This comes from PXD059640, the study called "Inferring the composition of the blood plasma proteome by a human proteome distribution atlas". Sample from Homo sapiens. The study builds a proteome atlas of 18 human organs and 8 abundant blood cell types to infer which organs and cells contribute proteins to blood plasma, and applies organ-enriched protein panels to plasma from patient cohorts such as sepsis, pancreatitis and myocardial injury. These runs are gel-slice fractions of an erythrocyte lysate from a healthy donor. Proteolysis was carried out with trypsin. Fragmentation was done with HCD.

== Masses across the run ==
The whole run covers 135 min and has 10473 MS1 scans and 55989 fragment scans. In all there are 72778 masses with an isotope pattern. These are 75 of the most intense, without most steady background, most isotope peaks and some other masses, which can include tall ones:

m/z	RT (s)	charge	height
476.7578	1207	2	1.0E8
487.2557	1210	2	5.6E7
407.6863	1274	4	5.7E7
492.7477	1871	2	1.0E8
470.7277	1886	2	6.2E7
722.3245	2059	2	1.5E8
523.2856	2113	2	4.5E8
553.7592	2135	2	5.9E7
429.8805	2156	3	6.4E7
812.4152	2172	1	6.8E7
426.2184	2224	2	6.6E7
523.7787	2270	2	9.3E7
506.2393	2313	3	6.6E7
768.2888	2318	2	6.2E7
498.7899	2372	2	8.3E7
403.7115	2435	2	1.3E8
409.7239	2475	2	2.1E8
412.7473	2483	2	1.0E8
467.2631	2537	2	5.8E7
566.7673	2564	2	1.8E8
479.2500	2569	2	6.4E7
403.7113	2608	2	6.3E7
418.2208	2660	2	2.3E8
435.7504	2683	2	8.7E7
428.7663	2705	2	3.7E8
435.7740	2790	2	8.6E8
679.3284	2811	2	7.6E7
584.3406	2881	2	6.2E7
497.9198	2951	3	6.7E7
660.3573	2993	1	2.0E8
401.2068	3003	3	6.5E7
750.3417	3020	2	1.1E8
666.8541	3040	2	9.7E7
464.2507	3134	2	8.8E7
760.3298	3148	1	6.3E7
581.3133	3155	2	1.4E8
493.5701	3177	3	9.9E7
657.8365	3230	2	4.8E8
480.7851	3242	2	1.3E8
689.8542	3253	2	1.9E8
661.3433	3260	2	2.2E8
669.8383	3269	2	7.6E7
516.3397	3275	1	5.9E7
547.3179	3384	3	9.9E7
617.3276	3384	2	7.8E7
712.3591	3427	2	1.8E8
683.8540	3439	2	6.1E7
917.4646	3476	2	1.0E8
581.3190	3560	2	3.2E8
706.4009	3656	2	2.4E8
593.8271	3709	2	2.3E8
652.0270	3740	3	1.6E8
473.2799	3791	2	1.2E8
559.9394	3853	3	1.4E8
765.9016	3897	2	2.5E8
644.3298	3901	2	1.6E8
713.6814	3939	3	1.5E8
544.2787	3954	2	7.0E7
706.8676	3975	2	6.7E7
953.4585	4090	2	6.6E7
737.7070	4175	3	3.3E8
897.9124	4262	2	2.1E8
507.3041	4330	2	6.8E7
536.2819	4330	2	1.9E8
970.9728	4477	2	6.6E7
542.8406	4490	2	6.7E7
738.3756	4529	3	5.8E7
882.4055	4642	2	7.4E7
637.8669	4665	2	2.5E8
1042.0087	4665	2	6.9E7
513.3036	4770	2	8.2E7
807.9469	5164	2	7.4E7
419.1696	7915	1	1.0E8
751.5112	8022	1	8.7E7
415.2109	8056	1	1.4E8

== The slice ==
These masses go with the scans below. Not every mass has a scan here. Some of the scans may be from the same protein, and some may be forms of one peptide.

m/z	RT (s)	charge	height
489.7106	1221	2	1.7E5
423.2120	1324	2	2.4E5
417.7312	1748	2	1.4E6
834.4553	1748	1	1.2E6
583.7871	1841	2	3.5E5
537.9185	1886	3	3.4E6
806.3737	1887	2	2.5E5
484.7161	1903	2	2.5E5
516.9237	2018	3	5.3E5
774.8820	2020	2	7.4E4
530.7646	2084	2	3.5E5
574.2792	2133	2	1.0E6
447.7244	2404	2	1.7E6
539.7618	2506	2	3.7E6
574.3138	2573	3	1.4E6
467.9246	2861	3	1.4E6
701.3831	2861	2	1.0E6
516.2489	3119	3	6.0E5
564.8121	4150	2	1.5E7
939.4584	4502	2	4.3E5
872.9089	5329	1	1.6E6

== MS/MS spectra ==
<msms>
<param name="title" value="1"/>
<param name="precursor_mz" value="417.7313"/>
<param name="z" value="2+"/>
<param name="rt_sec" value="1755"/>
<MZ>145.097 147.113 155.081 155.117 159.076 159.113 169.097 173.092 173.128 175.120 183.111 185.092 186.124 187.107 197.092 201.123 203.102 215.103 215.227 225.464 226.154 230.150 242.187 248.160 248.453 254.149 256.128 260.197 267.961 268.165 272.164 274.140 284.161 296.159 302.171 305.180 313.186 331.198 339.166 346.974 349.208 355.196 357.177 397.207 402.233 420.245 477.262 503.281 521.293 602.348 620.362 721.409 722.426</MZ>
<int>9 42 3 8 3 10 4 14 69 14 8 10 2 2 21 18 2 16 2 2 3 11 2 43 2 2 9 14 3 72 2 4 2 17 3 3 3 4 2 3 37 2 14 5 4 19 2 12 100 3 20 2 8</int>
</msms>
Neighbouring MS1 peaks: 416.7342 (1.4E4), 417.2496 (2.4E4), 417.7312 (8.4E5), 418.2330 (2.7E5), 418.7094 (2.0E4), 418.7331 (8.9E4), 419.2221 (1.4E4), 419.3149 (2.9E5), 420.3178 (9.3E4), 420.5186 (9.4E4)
Possible sequences:
#1 (+42.01)-ATVTATTK: near certain, 99%
Protein: RuvB-like 2 (RUVBL2, Q9Y230)
Peak annotations:
ion	m/z
int(TA-CO)	145.097
y1	147.113
int(TA-H2O)	155.081
int(TA)	173.092
int(TV-CO)	173.128
int(TV-H2O)	183.111
int(TT-H2O)	185.092
a2	187.107
b2-H2O	197.092
int(TV)	201.123
int(TT)	203.102
b2	215.103
y2-H2O	230.150
y2	248.160
int(TAT-H2O)	256.128
int(TAT)	274.140
b3-H2O	296.159
y6-NH3^2	302.171
y3-H2O	331.198
y3	349.208
b4-H2O	397.207
y4-H2O	402.233
y4	420.245
y5-H2O	503.281
y5	521.293
y6-H2O	602.348
y6	620.362
y7	721.409

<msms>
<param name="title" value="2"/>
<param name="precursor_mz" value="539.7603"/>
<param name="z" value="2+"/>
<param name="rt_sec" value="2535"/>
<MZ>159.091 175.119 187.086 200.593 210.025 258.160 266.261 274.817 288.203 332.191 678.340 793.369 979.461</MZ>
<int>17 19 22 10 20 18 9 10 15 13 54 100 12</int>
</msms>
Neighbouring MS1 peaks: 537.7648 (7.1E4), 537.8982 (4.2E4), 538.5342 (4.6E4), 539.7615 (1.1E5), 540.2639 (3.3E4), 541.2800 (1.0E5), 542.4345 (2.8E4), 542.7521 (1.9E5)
Possible sequences:
#1 VWDEAM(+15.99)RR: very likely, 95%
Protein: Aldehyde dehydrogenase family 16 member A1 (ALDH16A1, Q8IZ83)
Peak annotations:
ion	m/z
W immonium	159.091
y1	175.119
a2	258.160
y5	678.340
y6	793.369
y7	979.461

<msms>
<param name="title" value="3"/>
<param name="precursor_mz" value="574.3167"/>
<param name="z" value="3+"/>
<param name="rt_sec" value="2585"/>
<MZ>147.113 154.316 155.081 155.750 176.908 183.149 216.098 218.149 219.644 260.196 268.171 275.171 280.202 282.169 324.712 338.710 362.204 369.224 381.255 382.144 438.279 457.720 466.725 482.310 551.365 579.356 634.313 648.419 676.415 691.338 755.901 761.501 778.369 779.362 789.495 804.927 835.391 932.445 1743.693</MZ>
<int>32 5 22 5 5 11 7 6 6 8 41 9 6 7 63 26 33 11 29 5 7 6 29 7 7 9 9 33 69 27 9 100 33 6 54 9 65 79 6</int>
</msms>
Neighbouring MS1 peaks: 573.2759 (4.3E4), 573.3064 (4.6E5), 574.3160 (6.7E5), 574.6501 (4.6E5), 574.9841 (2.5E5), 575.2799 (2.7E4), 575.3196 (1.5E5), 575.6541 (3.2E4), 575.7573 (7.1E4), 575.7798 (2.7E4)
Possible sequences:
#1 LPSR(+28.03)PPLPGSGGSQSGAK: very likely, 85%
#2 something unlisted: long shot, 15%
Protein: Protein phosphatase methylesterase 1 (PPME1, Q9Y570)
Peak annotations:
ion	m/z
y1	147.113
int(PG)	155.081
a2	183.149
int(SQ)	216.098
y2	218.149
y3	275.171
b6^2	338.710
y4	362.204
int(PSR(+28.03))	369.224
y11-H2O^2	457.720
y11^2	466.725
b4	482.310
a5	551.365
b5	579.356
y7	634.313
a6	648.419
b6	676.415
y8	691.338
y16^2	755.901
a7	761.501
y9	778.369
b7	789.495
y10	835.391
y11	932.445

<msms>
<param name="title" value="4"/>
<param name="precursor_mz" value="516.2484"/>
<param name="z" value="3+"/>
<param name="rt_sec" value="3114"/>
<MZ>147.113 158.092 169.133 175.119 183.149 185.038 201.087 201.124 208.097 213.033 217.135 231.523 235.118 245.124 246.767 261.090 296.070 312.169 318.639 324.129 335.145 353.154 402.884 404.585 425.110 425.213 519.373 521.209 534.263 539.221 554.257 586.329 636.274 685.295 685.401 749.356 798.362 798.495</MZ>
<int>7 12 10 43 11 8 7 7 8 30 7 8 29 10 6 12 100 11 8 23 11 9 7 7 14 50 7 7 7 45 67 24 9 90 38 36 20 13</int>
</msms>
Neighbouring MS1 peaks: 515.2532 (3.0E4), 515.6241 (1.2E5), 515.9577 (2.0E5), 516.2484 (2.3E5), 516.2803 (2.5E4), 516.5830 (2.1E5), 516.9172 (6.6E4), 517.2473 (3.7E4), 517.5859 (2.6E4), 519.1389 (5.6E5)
Possible sequences:
#1 SQHGEPLLMEYSR: near certain, 99%
Protein: Galactose-1-phosphate uridylyltransferase (GALT, P07902)
Peak annotations:
ion	m/z
y1-NH3	158.092
y1	175.119
y2-NH3	245.124
int(ME)	261.090
b6^2	318.639
int(HGE)	324.129
b3-H2O	335.145
b3	353.154
y3	425.213
b5-H2O	521.209
b5	539.221
y4	554.257
b6	636.274
y5	685.295
b7	749.356

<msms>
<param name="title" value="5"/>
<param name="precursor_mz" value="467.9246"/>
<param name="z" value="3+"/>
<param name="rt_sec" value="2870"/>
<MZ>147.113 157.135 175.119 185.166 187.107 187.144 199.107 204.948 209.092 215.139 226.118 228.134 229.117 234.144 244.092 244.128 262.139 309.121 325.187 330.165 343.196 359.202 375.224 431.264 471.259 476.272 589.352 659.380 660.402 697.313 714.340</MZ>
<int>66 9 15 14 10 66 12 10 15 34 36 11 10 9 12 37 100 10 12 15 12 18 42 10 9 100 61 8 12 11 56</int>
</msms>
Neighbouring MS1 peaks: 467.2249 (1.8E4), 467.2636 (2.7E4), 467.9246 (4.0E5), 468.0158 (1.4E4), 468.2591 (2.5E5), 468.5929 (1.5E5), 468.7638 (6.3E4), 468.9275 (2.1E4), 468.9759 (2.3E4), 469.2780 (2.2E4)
Possible sequences:
#1 DKVQAGDVITIDK: near certain, 99%
Protein: RuvB-like 2 (RUVBL2, Q9Y230)
Peak annotations:
ion	m/z
y1	147.113
int(IT-CO)	187.144
int(IT)	215.139
b2-H2O	226.118
int(VQ)	228.134
int(ID)	229.117
int(AGD)	244.092
b2	244.128
y2	262.139
b3-H2O	325.187
int(TID)	330.165
b3	343.196
y3	375.224
b4	471.259
y4	476.272
y5	589.352
b7-NH3	697.313
b7	714.340

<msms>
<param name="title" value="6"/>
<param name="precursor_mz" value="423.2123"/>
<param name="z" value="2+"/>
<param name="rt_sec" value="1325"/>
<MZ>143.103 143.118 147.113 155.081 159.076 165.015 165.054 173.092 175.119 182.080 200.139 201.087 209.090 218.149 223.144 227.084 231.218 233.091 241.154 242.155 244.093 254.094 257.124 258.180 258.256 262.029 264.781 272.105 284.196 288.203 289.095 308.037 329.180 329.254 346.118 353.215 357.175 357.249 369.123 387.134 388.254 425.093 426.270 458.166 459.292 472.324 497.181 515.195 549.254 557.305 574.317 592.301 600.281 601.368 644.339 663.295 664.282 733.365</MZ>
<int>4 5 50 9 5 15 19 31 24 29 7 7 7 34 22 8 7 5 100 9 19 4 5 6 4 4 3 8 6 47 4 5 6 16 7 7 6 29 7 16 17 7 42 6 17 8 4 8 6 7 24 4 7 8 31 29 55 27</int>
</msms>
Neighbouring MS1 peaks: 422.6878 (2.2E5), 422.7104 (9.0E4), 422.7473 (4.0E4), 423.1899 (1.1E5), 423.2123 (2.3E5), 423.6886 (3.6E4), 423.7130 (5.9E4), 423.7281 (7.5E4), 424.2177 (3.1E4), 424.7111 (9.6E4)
Possible sequences:
#1 C(+39.99)KDAGLAK: likely, 75%
#2 something unlisted: long shot, 25%
Protein: Aldo-keto reductase family 1 member C3 (AKR1C3, P42330) (or a close relative), if the peptide is right
Peak annotations:
ion	m/z
y1	147.113
y2-H2O	200.139
y2	218.149
int(DAG)	244.093
b2-H2O	254.094
b2	272.105
int(DAGL)	357.175
b3-H2O	369.123
b3	387.134
y4	388.254
b4	458.166
y5	459.292
b5-H2O	497.181
b5	515.195
y6	574.317

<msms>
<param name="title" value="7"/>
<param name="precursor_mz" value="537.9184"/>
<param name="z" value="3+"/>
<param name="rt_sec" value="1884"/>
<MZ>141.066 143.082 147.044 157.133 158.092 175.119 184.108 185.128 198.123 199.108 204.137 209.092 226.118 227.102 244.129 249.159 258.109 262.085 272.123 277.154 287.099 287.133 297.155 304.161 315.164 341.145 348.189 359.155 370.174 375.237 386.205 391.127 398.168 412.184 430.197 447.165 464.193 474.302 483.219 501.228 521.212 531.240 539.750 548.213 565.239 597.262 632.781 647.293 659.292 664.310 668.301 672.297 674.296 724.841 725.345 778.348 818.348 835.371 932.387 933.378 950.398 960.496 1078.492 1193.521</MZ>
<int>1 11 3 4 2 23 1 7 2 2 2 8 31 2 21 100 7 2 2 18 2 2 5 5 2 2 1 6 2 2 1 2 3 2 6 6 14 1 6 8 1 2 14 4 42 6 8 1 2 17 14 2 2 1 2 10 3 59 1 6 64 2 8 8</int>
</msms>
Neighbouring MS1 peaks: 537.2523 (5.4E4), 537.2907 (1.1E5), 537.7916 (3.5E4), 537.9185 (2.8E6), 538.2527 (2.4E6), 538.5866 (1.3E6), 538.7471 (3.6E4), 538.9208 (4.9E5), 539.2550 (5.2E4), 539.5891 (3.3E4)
Possible sequences:
#1 YLAADKDGNVTC(+57.02)ER: near certain, 99%
Protein: Fascin (FSCN1, Q16658)
Peak annotations:
ion	m/z
int(AA)	143.082
int(LA-CO)	157.133
y1-NH3	158.092
y1	175.119
int(LA)	185.128
int(DK)	244.129
a2	249.159
int(AAD)	258.109
int(TC(+57.02))	262.085
b2	277.154
int(DGN)	287.099
y2-NH3	287.133
y2	304.161
int(ADK)	315.164
b3	348.189
int(DKD)	359.155
int(AADK)	386.205
int(TC(+57.02)E)	391.127
y3-NH3	447.165
y3	464.193
y9-NH3^2	531.240
y9^2	539.750
y4-NH3	548.213
y4	565.239
y10^2	597.262
y11^2	632.781
y12-H2O^2	659.292
y5	664.310
y12^2	668.301
y13^2	724.841
y13^2 iso1	725.345
y6	778.348
y7-NH3	818.348
y7	835.371
y8-H2O	932.387
y8-NH3	933.378
y8	950.398
y9	1078.492
y10	1193.521

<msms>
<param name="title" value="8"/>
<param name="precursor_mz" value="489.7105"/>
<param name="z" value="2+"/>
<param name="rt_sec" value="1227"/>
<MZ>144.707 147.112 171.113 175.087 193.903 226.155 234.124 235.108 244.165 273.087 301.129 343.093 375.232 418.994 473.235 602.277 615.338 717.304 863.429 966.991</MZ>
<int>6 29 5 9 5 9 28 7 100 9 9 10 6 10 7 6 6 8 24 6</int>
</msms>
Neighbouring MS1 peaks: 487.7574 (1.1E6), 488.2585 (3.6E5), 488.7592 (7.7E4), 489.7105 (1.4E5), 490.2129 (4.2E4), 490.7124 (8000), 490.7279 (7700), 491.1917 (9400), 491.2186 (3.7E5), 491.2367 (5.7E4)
Possible sequences:
#1 NFDENDPK: near certain, 99%
Protein: Rab GDP dissociation inhibitor alpha (GDI1, P31150)
Peak annotations:
ion	m/z
y1	147.112
y2-H2O	226.155
a2	234.124
y2	244.165
y4	473.235
y5	602.277
y6	717.304

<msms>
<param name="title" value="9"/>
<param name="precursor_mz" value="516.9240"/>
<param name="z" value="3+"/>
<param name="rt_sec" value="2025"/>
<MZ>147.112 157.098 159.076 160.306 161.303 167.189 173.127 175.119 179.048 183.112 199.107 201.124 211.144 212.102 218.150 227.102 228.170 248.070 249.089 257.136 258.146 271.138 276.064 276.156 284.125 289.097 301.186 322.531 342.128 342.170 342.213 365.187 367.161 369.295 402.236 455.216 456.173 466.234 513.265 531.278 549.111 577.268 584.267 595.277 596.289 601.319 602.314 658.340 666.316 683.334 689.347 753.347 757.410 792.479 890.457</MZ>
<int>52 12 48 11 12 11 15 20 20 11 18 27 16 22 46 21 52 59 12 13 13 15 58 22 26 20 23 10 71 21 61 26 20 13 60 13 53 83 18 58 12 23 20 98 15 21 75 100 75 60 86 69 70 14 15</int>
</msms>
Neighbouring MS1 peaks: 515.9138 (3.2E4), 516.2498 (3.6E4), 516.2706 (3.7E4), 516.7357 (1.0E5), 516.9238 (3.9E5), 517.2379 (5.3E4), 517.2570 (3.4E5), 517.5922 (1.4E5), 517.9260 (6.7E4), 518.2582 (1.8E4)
Possible sequences:
#1 VKNPEDLSAETM(+15.99)AK: near certain, 99%
Protein: Protein phosphatase methylesterase 1 (PPME1, Q9Y570)
Peak annotations:
ion	m/z
y1	147.112
y2-NH3	201.124
b2-NH3	211.144
y2	218.150
b2	228.170
y3-CH4SO	301.186
int(PED)	342.128
b6^2	342.170
b3	342.213
y3	365.187
y4-CH4SO	402.236
int(PEDL)	455.216
int(NPED)	456.173
y4	466.234
y5-CH4SO	531.278
y5-H2O	577.268
y5	595.277
y6-CH4SO	602.314
y6	666.316
b6	683.334
y7-CH4SO	689.347
y7	753.347

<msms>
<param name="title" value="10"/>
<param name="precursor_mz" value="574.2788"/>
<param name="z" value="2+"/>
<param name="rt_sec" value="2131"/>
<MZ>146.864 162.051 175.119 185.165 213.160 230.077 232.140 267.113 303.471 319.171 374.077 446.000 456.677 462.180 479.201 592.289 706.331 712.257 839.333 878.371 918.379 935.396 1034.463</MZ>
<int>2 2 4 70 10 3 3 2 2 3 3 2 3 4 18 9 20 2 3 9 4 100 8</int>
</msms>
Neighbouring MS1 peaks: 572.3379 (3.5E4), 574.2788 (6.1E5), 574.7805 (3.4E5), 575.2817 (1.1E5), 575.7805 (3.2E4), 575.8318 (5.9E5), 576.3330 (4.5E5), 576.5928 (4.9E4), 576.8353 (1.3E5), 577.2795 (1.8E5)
Possible sequences:
#1 LVGGDNLC(+57.02)SGR: near certain, 99%
Protein: CD5 antigen-like (CD5L, O43866)
Peak annotations:
ion	m/z
y1	175.119
a2	185.165
b2	213.160
int(DN)	230.077
y2	232.140
y3	319.171
y4-NH3	462.180
y4	479.201
y5	592.289
y6	706.331
y8	878.371
y9-NH3	918.379
y9	935.396
y10	1034.463

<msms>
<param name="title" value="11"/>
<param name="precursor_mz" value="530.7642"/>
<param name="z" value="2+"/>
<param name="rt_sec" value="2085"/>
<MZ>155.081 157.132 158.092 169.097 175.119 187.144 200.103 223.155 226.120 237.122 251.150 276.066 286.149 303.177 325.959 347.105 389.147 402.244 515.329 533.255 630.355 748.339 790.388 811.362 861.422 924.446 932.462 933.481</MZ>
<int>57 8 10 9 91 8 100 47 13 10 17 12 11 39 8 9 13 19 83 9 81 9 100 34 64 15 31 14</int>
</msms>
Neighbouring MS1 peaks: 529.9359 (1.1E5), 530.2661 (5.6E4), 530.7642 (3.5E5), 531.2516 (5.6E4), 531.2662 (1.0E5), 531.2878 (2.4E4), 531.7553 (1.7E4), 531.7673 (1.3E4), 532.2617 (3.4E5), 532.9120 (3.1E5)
Possible sequences:
#1 GAAAC(+57.02)DLVQR: near certain, 99%
Protein: Aldehyde dehydrogenase family 16 member A1 (ALDH16A1, Q8IZ83)
Peak annotations:
ion	m/z
y1-NH3	158.092
y1	175.119
b3	200.103
int(C(+57.02)D)	276.066
y2-NH3	286.149
y2	303.177
int(AC(+57.02)D)	347.105
int(C(+57.02)DL)	389.147
y3	402.244
y4	515.329
y5	630.355
y6	790.388
y7	861.422
y8	932.462

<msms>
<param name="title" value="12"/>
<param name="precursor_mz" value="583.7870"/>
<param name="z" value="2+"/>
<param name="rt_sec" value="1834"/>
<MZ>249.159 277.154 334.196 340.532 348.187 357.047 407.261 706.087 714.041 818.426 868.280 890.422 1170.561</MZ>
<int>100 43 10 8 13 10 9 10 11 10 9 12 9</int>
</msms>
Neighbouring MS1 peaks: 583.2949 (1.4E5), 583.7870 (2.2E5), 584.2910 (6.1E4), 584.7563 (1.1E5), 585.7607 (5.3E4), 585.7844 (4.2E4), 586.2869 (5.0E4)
Possible sequences:
#1 YLAADKDGNVT: toss-up, 60%
#2 something unlisted: toss-up, 40%
Protein: Fascin (FSCN1, Q16658), if the peptide is right
Peak annotations:
ion	m/z
a2	249.159
b2	277.154
b3	348.187
y9	890.422

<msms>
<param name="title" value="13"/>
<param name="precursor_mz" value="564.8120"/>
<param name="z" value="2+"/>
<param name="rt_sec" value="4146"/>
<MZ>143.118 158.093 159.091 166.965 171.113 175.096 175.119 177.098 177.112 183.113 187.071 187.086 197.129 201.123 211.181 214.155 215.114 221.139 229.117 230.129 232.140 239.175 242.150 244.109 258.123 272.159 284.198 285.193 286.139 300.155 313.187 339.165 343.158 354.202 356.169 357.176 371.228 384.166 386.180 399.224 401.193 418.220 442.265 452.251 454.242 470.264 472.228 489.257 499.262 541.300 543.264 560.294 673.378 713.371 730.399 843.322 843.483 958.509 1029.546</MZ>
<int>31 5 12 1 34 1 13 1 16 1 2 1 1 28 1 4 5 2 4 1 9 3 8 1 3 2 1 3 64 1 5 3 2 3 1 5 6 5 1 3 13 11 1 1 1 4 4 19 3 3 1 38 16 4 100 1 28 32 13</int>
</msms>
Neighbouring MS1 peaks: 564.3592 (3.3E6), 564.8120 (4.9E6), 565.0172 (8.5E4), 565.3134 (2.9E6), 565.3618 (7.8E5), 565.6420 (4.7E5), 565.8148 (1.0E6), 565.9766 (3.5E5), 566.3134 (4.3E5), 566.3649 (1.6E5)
Possible sequences:
#1 VADIGLAAWGR: near certain, 99%
Protein: Adenosylhomocysteinase (AHCY, P23526)
Peak annotations:
ion	m/z
a2	143.118
y1-NH3	158.093
W immonium	159.091
b2	171.113
y1	175.119
int(AD)	187.071
int(DI-CO)	201.123
y2-NH3	215.114
int(DI)	229.117
int(AW-CO)	230.129
y2	232.140
int(GLA)	242.150
int(WG)	244.109
int(AW)	258.123
int(IGL)	284.198
b3	286.139
int(ADI)	300.155
int(GLAA)	313.187
int(ADIG)	357.176
a4	371.228
int(AAWG)	386.180
b4	399.224
y3-NH3	401.193
y3	418.220
y4-NH3	472.228
y4	489.257
y5-NH3	543.264
y5	560.294
y6	673.378
y7-NH3	713.371
y7	730.399
y8	843.483
y9	958.509
y10	1029.546

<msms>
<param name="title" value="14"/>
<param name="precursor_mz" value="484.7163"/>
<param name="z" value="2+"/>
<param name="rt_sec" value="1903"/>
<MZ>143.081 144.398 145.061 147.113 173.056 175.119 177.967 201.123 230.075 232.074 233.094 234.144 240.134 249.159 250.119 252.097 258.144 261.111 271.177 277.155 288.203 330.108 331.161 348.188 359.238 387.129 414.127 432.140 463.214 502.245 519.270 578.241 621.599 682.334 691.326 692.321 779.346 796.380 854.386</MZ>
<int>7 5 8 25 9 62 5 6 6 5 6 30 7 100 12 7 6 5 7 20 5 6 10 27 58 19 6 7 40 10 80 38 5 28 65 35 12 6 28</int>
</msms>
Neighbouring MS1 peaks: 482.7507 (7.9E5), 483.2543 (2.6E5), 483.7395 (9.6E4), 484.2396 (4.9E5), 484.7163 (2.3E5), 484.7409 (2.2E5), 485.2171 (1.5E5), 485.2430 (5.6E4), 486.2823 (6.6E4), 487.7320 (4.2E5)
Possible sequences:
#1 GDNYC(+57.02)ALR: near certain, 99%
Protein: Ubiquitin thioesterase otulin (OTULIN, Q96BN8)
Peak annotations:
ion	m/z
a2	145.061
b2	173.056
y1	175.119
y2-NH3	271.177
y2	288.203
y3	359.238
y4-NH3	502.245
y4	519.270
y5	682.334
y6-NH3	779.346
y6	796.380

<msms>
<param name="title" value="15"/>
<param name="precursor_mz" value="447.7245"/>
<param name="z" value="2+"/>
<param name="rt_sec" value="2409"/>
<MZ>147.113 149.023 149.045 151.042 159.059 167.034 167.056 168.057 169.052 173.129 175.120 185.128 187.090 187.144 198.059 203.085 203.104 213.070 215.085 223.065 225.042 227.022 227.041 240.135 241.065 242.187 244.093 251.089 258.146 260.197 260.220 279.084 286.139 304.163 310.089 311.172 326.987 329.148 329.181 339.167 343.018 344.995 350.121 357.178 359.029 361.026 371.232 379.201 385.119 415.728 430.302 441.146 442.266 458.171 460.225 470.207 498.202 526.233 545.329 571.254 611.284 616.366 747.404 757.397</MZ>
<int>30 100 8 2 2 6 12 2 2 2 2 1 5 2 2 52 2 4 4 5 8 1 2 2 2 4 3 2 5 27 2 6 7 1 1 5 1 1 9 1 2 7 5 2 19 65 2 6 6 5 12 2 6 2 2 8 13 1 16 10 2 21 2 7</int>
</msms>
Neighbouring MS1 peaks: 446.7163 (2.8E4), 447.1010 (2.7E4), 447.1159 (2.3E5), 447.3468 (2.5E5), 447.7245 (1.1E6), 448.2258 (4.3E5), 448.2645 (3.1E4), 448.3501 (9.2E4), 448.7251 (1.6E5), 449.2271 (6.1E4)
Possible sequences:
#1 M(+15.99)MAN(+0.98)GILK: very likely, 95%
Protein: Adenosylhomocysteinase (AHCY, P23526)
Peak annotations:
ion	m/z
y1	147.113
b2-CH4SO	215.085
y2-H2O	242.187
int(AN(+0.98)G)	244.093
a2	251.089
y2	260.197
b2	279.084
int(N(+0.98)GI)	286.139
b3	350.121
int(AN(+0.98)GI)	357.178
parent-CH4SO^2	415.728
y4	430.302
b5-CH4SO	458.171
y5	545.329
b6-CH4SO	571.254
y6	616.366
y7	747.404

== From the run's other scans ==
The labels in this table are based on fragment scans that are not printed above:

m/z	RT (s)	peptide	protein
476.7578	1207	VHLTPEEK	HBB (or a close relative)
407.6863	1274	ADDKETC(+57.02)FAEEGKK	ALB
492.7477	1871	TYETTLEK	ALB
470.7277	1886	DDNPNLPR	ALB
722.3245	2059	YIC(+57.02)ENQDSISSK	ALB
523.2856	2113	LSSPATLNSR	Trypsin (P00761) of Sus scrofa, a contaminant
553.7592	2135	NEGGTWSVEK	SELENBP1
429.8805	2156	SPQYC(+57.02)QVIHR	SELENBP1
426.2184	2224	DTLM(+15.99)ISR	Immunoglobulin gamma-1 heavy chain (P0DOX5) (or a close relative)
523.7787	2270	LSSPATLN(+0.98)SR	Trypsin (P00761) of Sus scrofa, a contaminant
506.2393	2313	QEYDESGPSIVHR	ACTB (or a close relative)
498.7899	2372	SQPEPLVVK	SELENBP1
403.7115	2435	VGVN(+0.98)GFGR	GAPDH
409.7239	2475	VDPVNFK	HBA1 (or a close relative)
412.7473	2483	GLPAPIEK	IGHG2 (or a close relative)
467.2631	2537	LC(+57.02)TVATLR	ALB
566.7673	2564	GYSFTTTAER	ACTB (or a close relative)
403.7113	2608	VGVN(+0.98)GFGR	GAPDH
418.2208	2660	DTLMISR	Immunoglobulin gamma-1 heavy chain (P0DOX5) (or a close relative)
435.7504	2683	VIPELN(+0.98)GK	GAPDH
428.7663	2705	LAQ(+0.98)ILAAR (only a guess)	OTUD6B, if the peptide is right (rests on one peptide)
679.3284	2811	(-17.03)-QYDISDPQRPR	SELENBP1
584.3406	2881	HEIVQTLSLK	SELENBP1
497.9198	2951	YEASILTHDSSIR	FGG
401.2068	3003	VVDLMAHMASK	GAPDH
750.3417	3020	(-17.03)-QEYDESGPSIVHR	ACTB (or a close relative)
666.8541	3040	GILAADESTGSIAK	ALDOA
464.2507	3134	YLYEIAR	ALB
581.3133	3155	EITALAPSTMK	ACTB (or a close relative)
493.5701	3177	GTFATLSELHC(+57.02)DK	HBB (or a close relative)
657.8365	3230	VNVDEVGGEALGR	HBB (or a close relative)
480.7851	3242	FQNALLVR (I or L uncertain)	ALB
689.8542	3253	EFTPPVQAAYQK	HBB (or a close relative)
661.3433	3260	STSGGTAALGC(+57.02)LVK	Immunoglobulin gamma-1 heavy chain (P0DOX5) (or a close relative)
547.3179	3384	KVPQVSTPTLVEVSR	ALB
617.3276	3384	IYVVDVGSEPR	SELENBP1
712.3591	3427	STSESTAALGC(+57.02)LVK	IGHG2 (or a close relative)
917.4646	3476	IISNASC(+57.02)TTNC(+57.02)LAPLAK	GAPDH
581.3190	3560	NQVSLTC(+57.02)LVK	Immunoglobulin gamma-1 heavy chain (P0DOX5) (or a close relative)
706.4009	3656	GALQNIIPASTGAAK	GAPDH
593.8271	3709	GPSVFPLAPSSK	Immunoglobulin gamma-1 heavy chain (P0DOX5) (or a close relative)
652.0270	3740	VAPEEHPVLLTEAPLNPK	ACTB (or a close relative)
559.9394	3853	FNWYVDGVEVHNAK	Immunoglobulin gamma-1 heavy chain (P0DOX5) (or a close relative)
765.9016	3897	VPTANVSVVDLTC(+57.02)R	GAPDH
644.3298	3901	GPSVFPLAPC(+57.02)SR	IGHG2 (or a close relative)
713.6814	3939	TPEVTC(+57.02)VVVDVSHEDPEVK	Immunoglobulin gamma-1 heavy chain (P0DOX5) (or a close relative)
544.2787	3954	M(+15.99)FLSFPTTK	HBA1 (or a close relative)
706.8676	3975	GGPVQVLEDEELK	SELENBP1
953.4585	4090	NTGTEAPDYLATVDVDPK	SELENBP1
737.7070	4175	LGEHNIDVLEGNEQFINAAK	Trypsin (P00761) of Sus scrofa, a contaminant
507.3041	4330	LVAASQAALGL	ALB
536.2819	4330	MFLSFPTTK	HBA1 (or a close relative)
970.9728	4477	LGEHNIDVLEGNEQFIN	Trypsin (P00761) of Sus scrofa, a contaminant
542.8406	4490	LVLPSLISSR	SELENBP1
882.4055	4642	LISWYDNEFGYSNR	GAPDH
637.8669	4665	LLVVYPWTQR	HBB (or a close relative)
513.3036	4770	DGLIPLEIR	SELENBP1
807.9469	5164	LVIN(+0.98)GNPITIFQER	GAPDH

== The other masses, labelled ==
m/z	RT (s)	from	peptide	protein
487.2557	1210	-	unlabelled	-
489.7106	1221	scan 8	NFDENDPK	GDI1
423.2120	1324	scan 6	C(+39.99)KDAGLAK (uncertain)	AKR1C3 (or a close relative), if the peptide is right
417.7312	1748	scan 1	(+42.01)-ATVTATTK	RUVBL2
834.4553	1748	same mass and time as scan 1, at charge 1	(+42.01)-ATVTATTK	RUVBL2
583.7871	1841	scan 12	YLAADKDGNVT (uncertain)	FSCN1, if the peptide is right
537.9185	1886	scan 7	YLAADKDGNVTC(+57.02)ER	FSCN1
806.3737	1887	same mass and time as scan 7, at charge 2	YLAADKDGNVTC(+57.02)ER	FSCN1
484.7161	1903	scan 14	GDNYC(+57.02)ALR	OTULIN
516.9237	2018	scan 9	VKNPEDLSAETM(+15.99)AK	PPME1
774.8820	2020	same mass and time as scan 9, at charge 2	VKNPEDLSAETM(+15.99)AK	PPME1
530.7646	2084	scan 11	GAAAC(+57.02)DLVQR	ALDH16A1
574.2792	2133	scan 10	LVGGDNLC(+57.02)SGR	CD5L
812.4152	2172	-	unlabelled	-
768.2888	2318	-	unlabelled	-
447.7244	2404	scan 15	M(+15.99)MAN(+0.98)GILK	AHCY
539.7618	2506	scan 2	VWDEAM(+15.99)RR	ALDH16A1
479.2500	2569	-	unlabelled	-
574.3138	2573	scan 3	LPSR(+28.03)PPLPGSGGSQSGAK	PPME1
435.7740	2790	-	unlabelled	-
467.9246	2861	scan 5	DKVQAGDVITIDK	RUVBL2
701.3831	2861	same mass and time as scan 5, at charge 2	DKVQAGDVITIDK	RUVBL2
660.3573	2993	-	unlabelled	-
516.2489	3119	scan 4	SQHGEPLLMEYSR	GALT
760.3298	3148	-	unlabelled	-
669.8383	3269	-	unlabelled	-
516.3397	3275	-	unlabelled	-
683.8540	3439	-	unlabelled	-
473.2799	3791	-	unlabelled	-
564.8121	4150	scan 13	VADIGLAAWGR	AHCY
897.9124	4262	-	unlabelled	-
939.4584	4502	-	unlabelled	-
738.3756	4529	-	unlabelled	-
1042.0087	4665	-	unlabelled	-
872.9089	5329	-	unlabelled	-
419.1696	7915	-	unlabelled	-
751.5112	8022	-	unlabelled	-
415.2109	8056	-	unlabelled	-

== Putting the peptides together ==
- Scans 1 and 5: 2 peptides of RuvB-like 2 (RUVBL2, Q9Y230). These scans cover residues 2-9 and 185-197 of its 463 residues.
- Scans 2 and 11: 2 peptides of Aldehyde dehydrogenase family 16 member A1 (ALDH16A1, Q8IZ83). These scans cover residues 315-322 and 346-355 of its 802 residues.
- Scans 3 and 9: 2 peptides of Protein phosphatase methylesterase 1 (PPME1, Q9Y570). These scans cover residues 13-30 and 120-133 of its 386 residues.
- Scans 13 and 15: 2 peptides of Adenosylhomocysteinase (AHCY, P23526). These scans cover residues 9-19 and 167-174 of its 432 residues.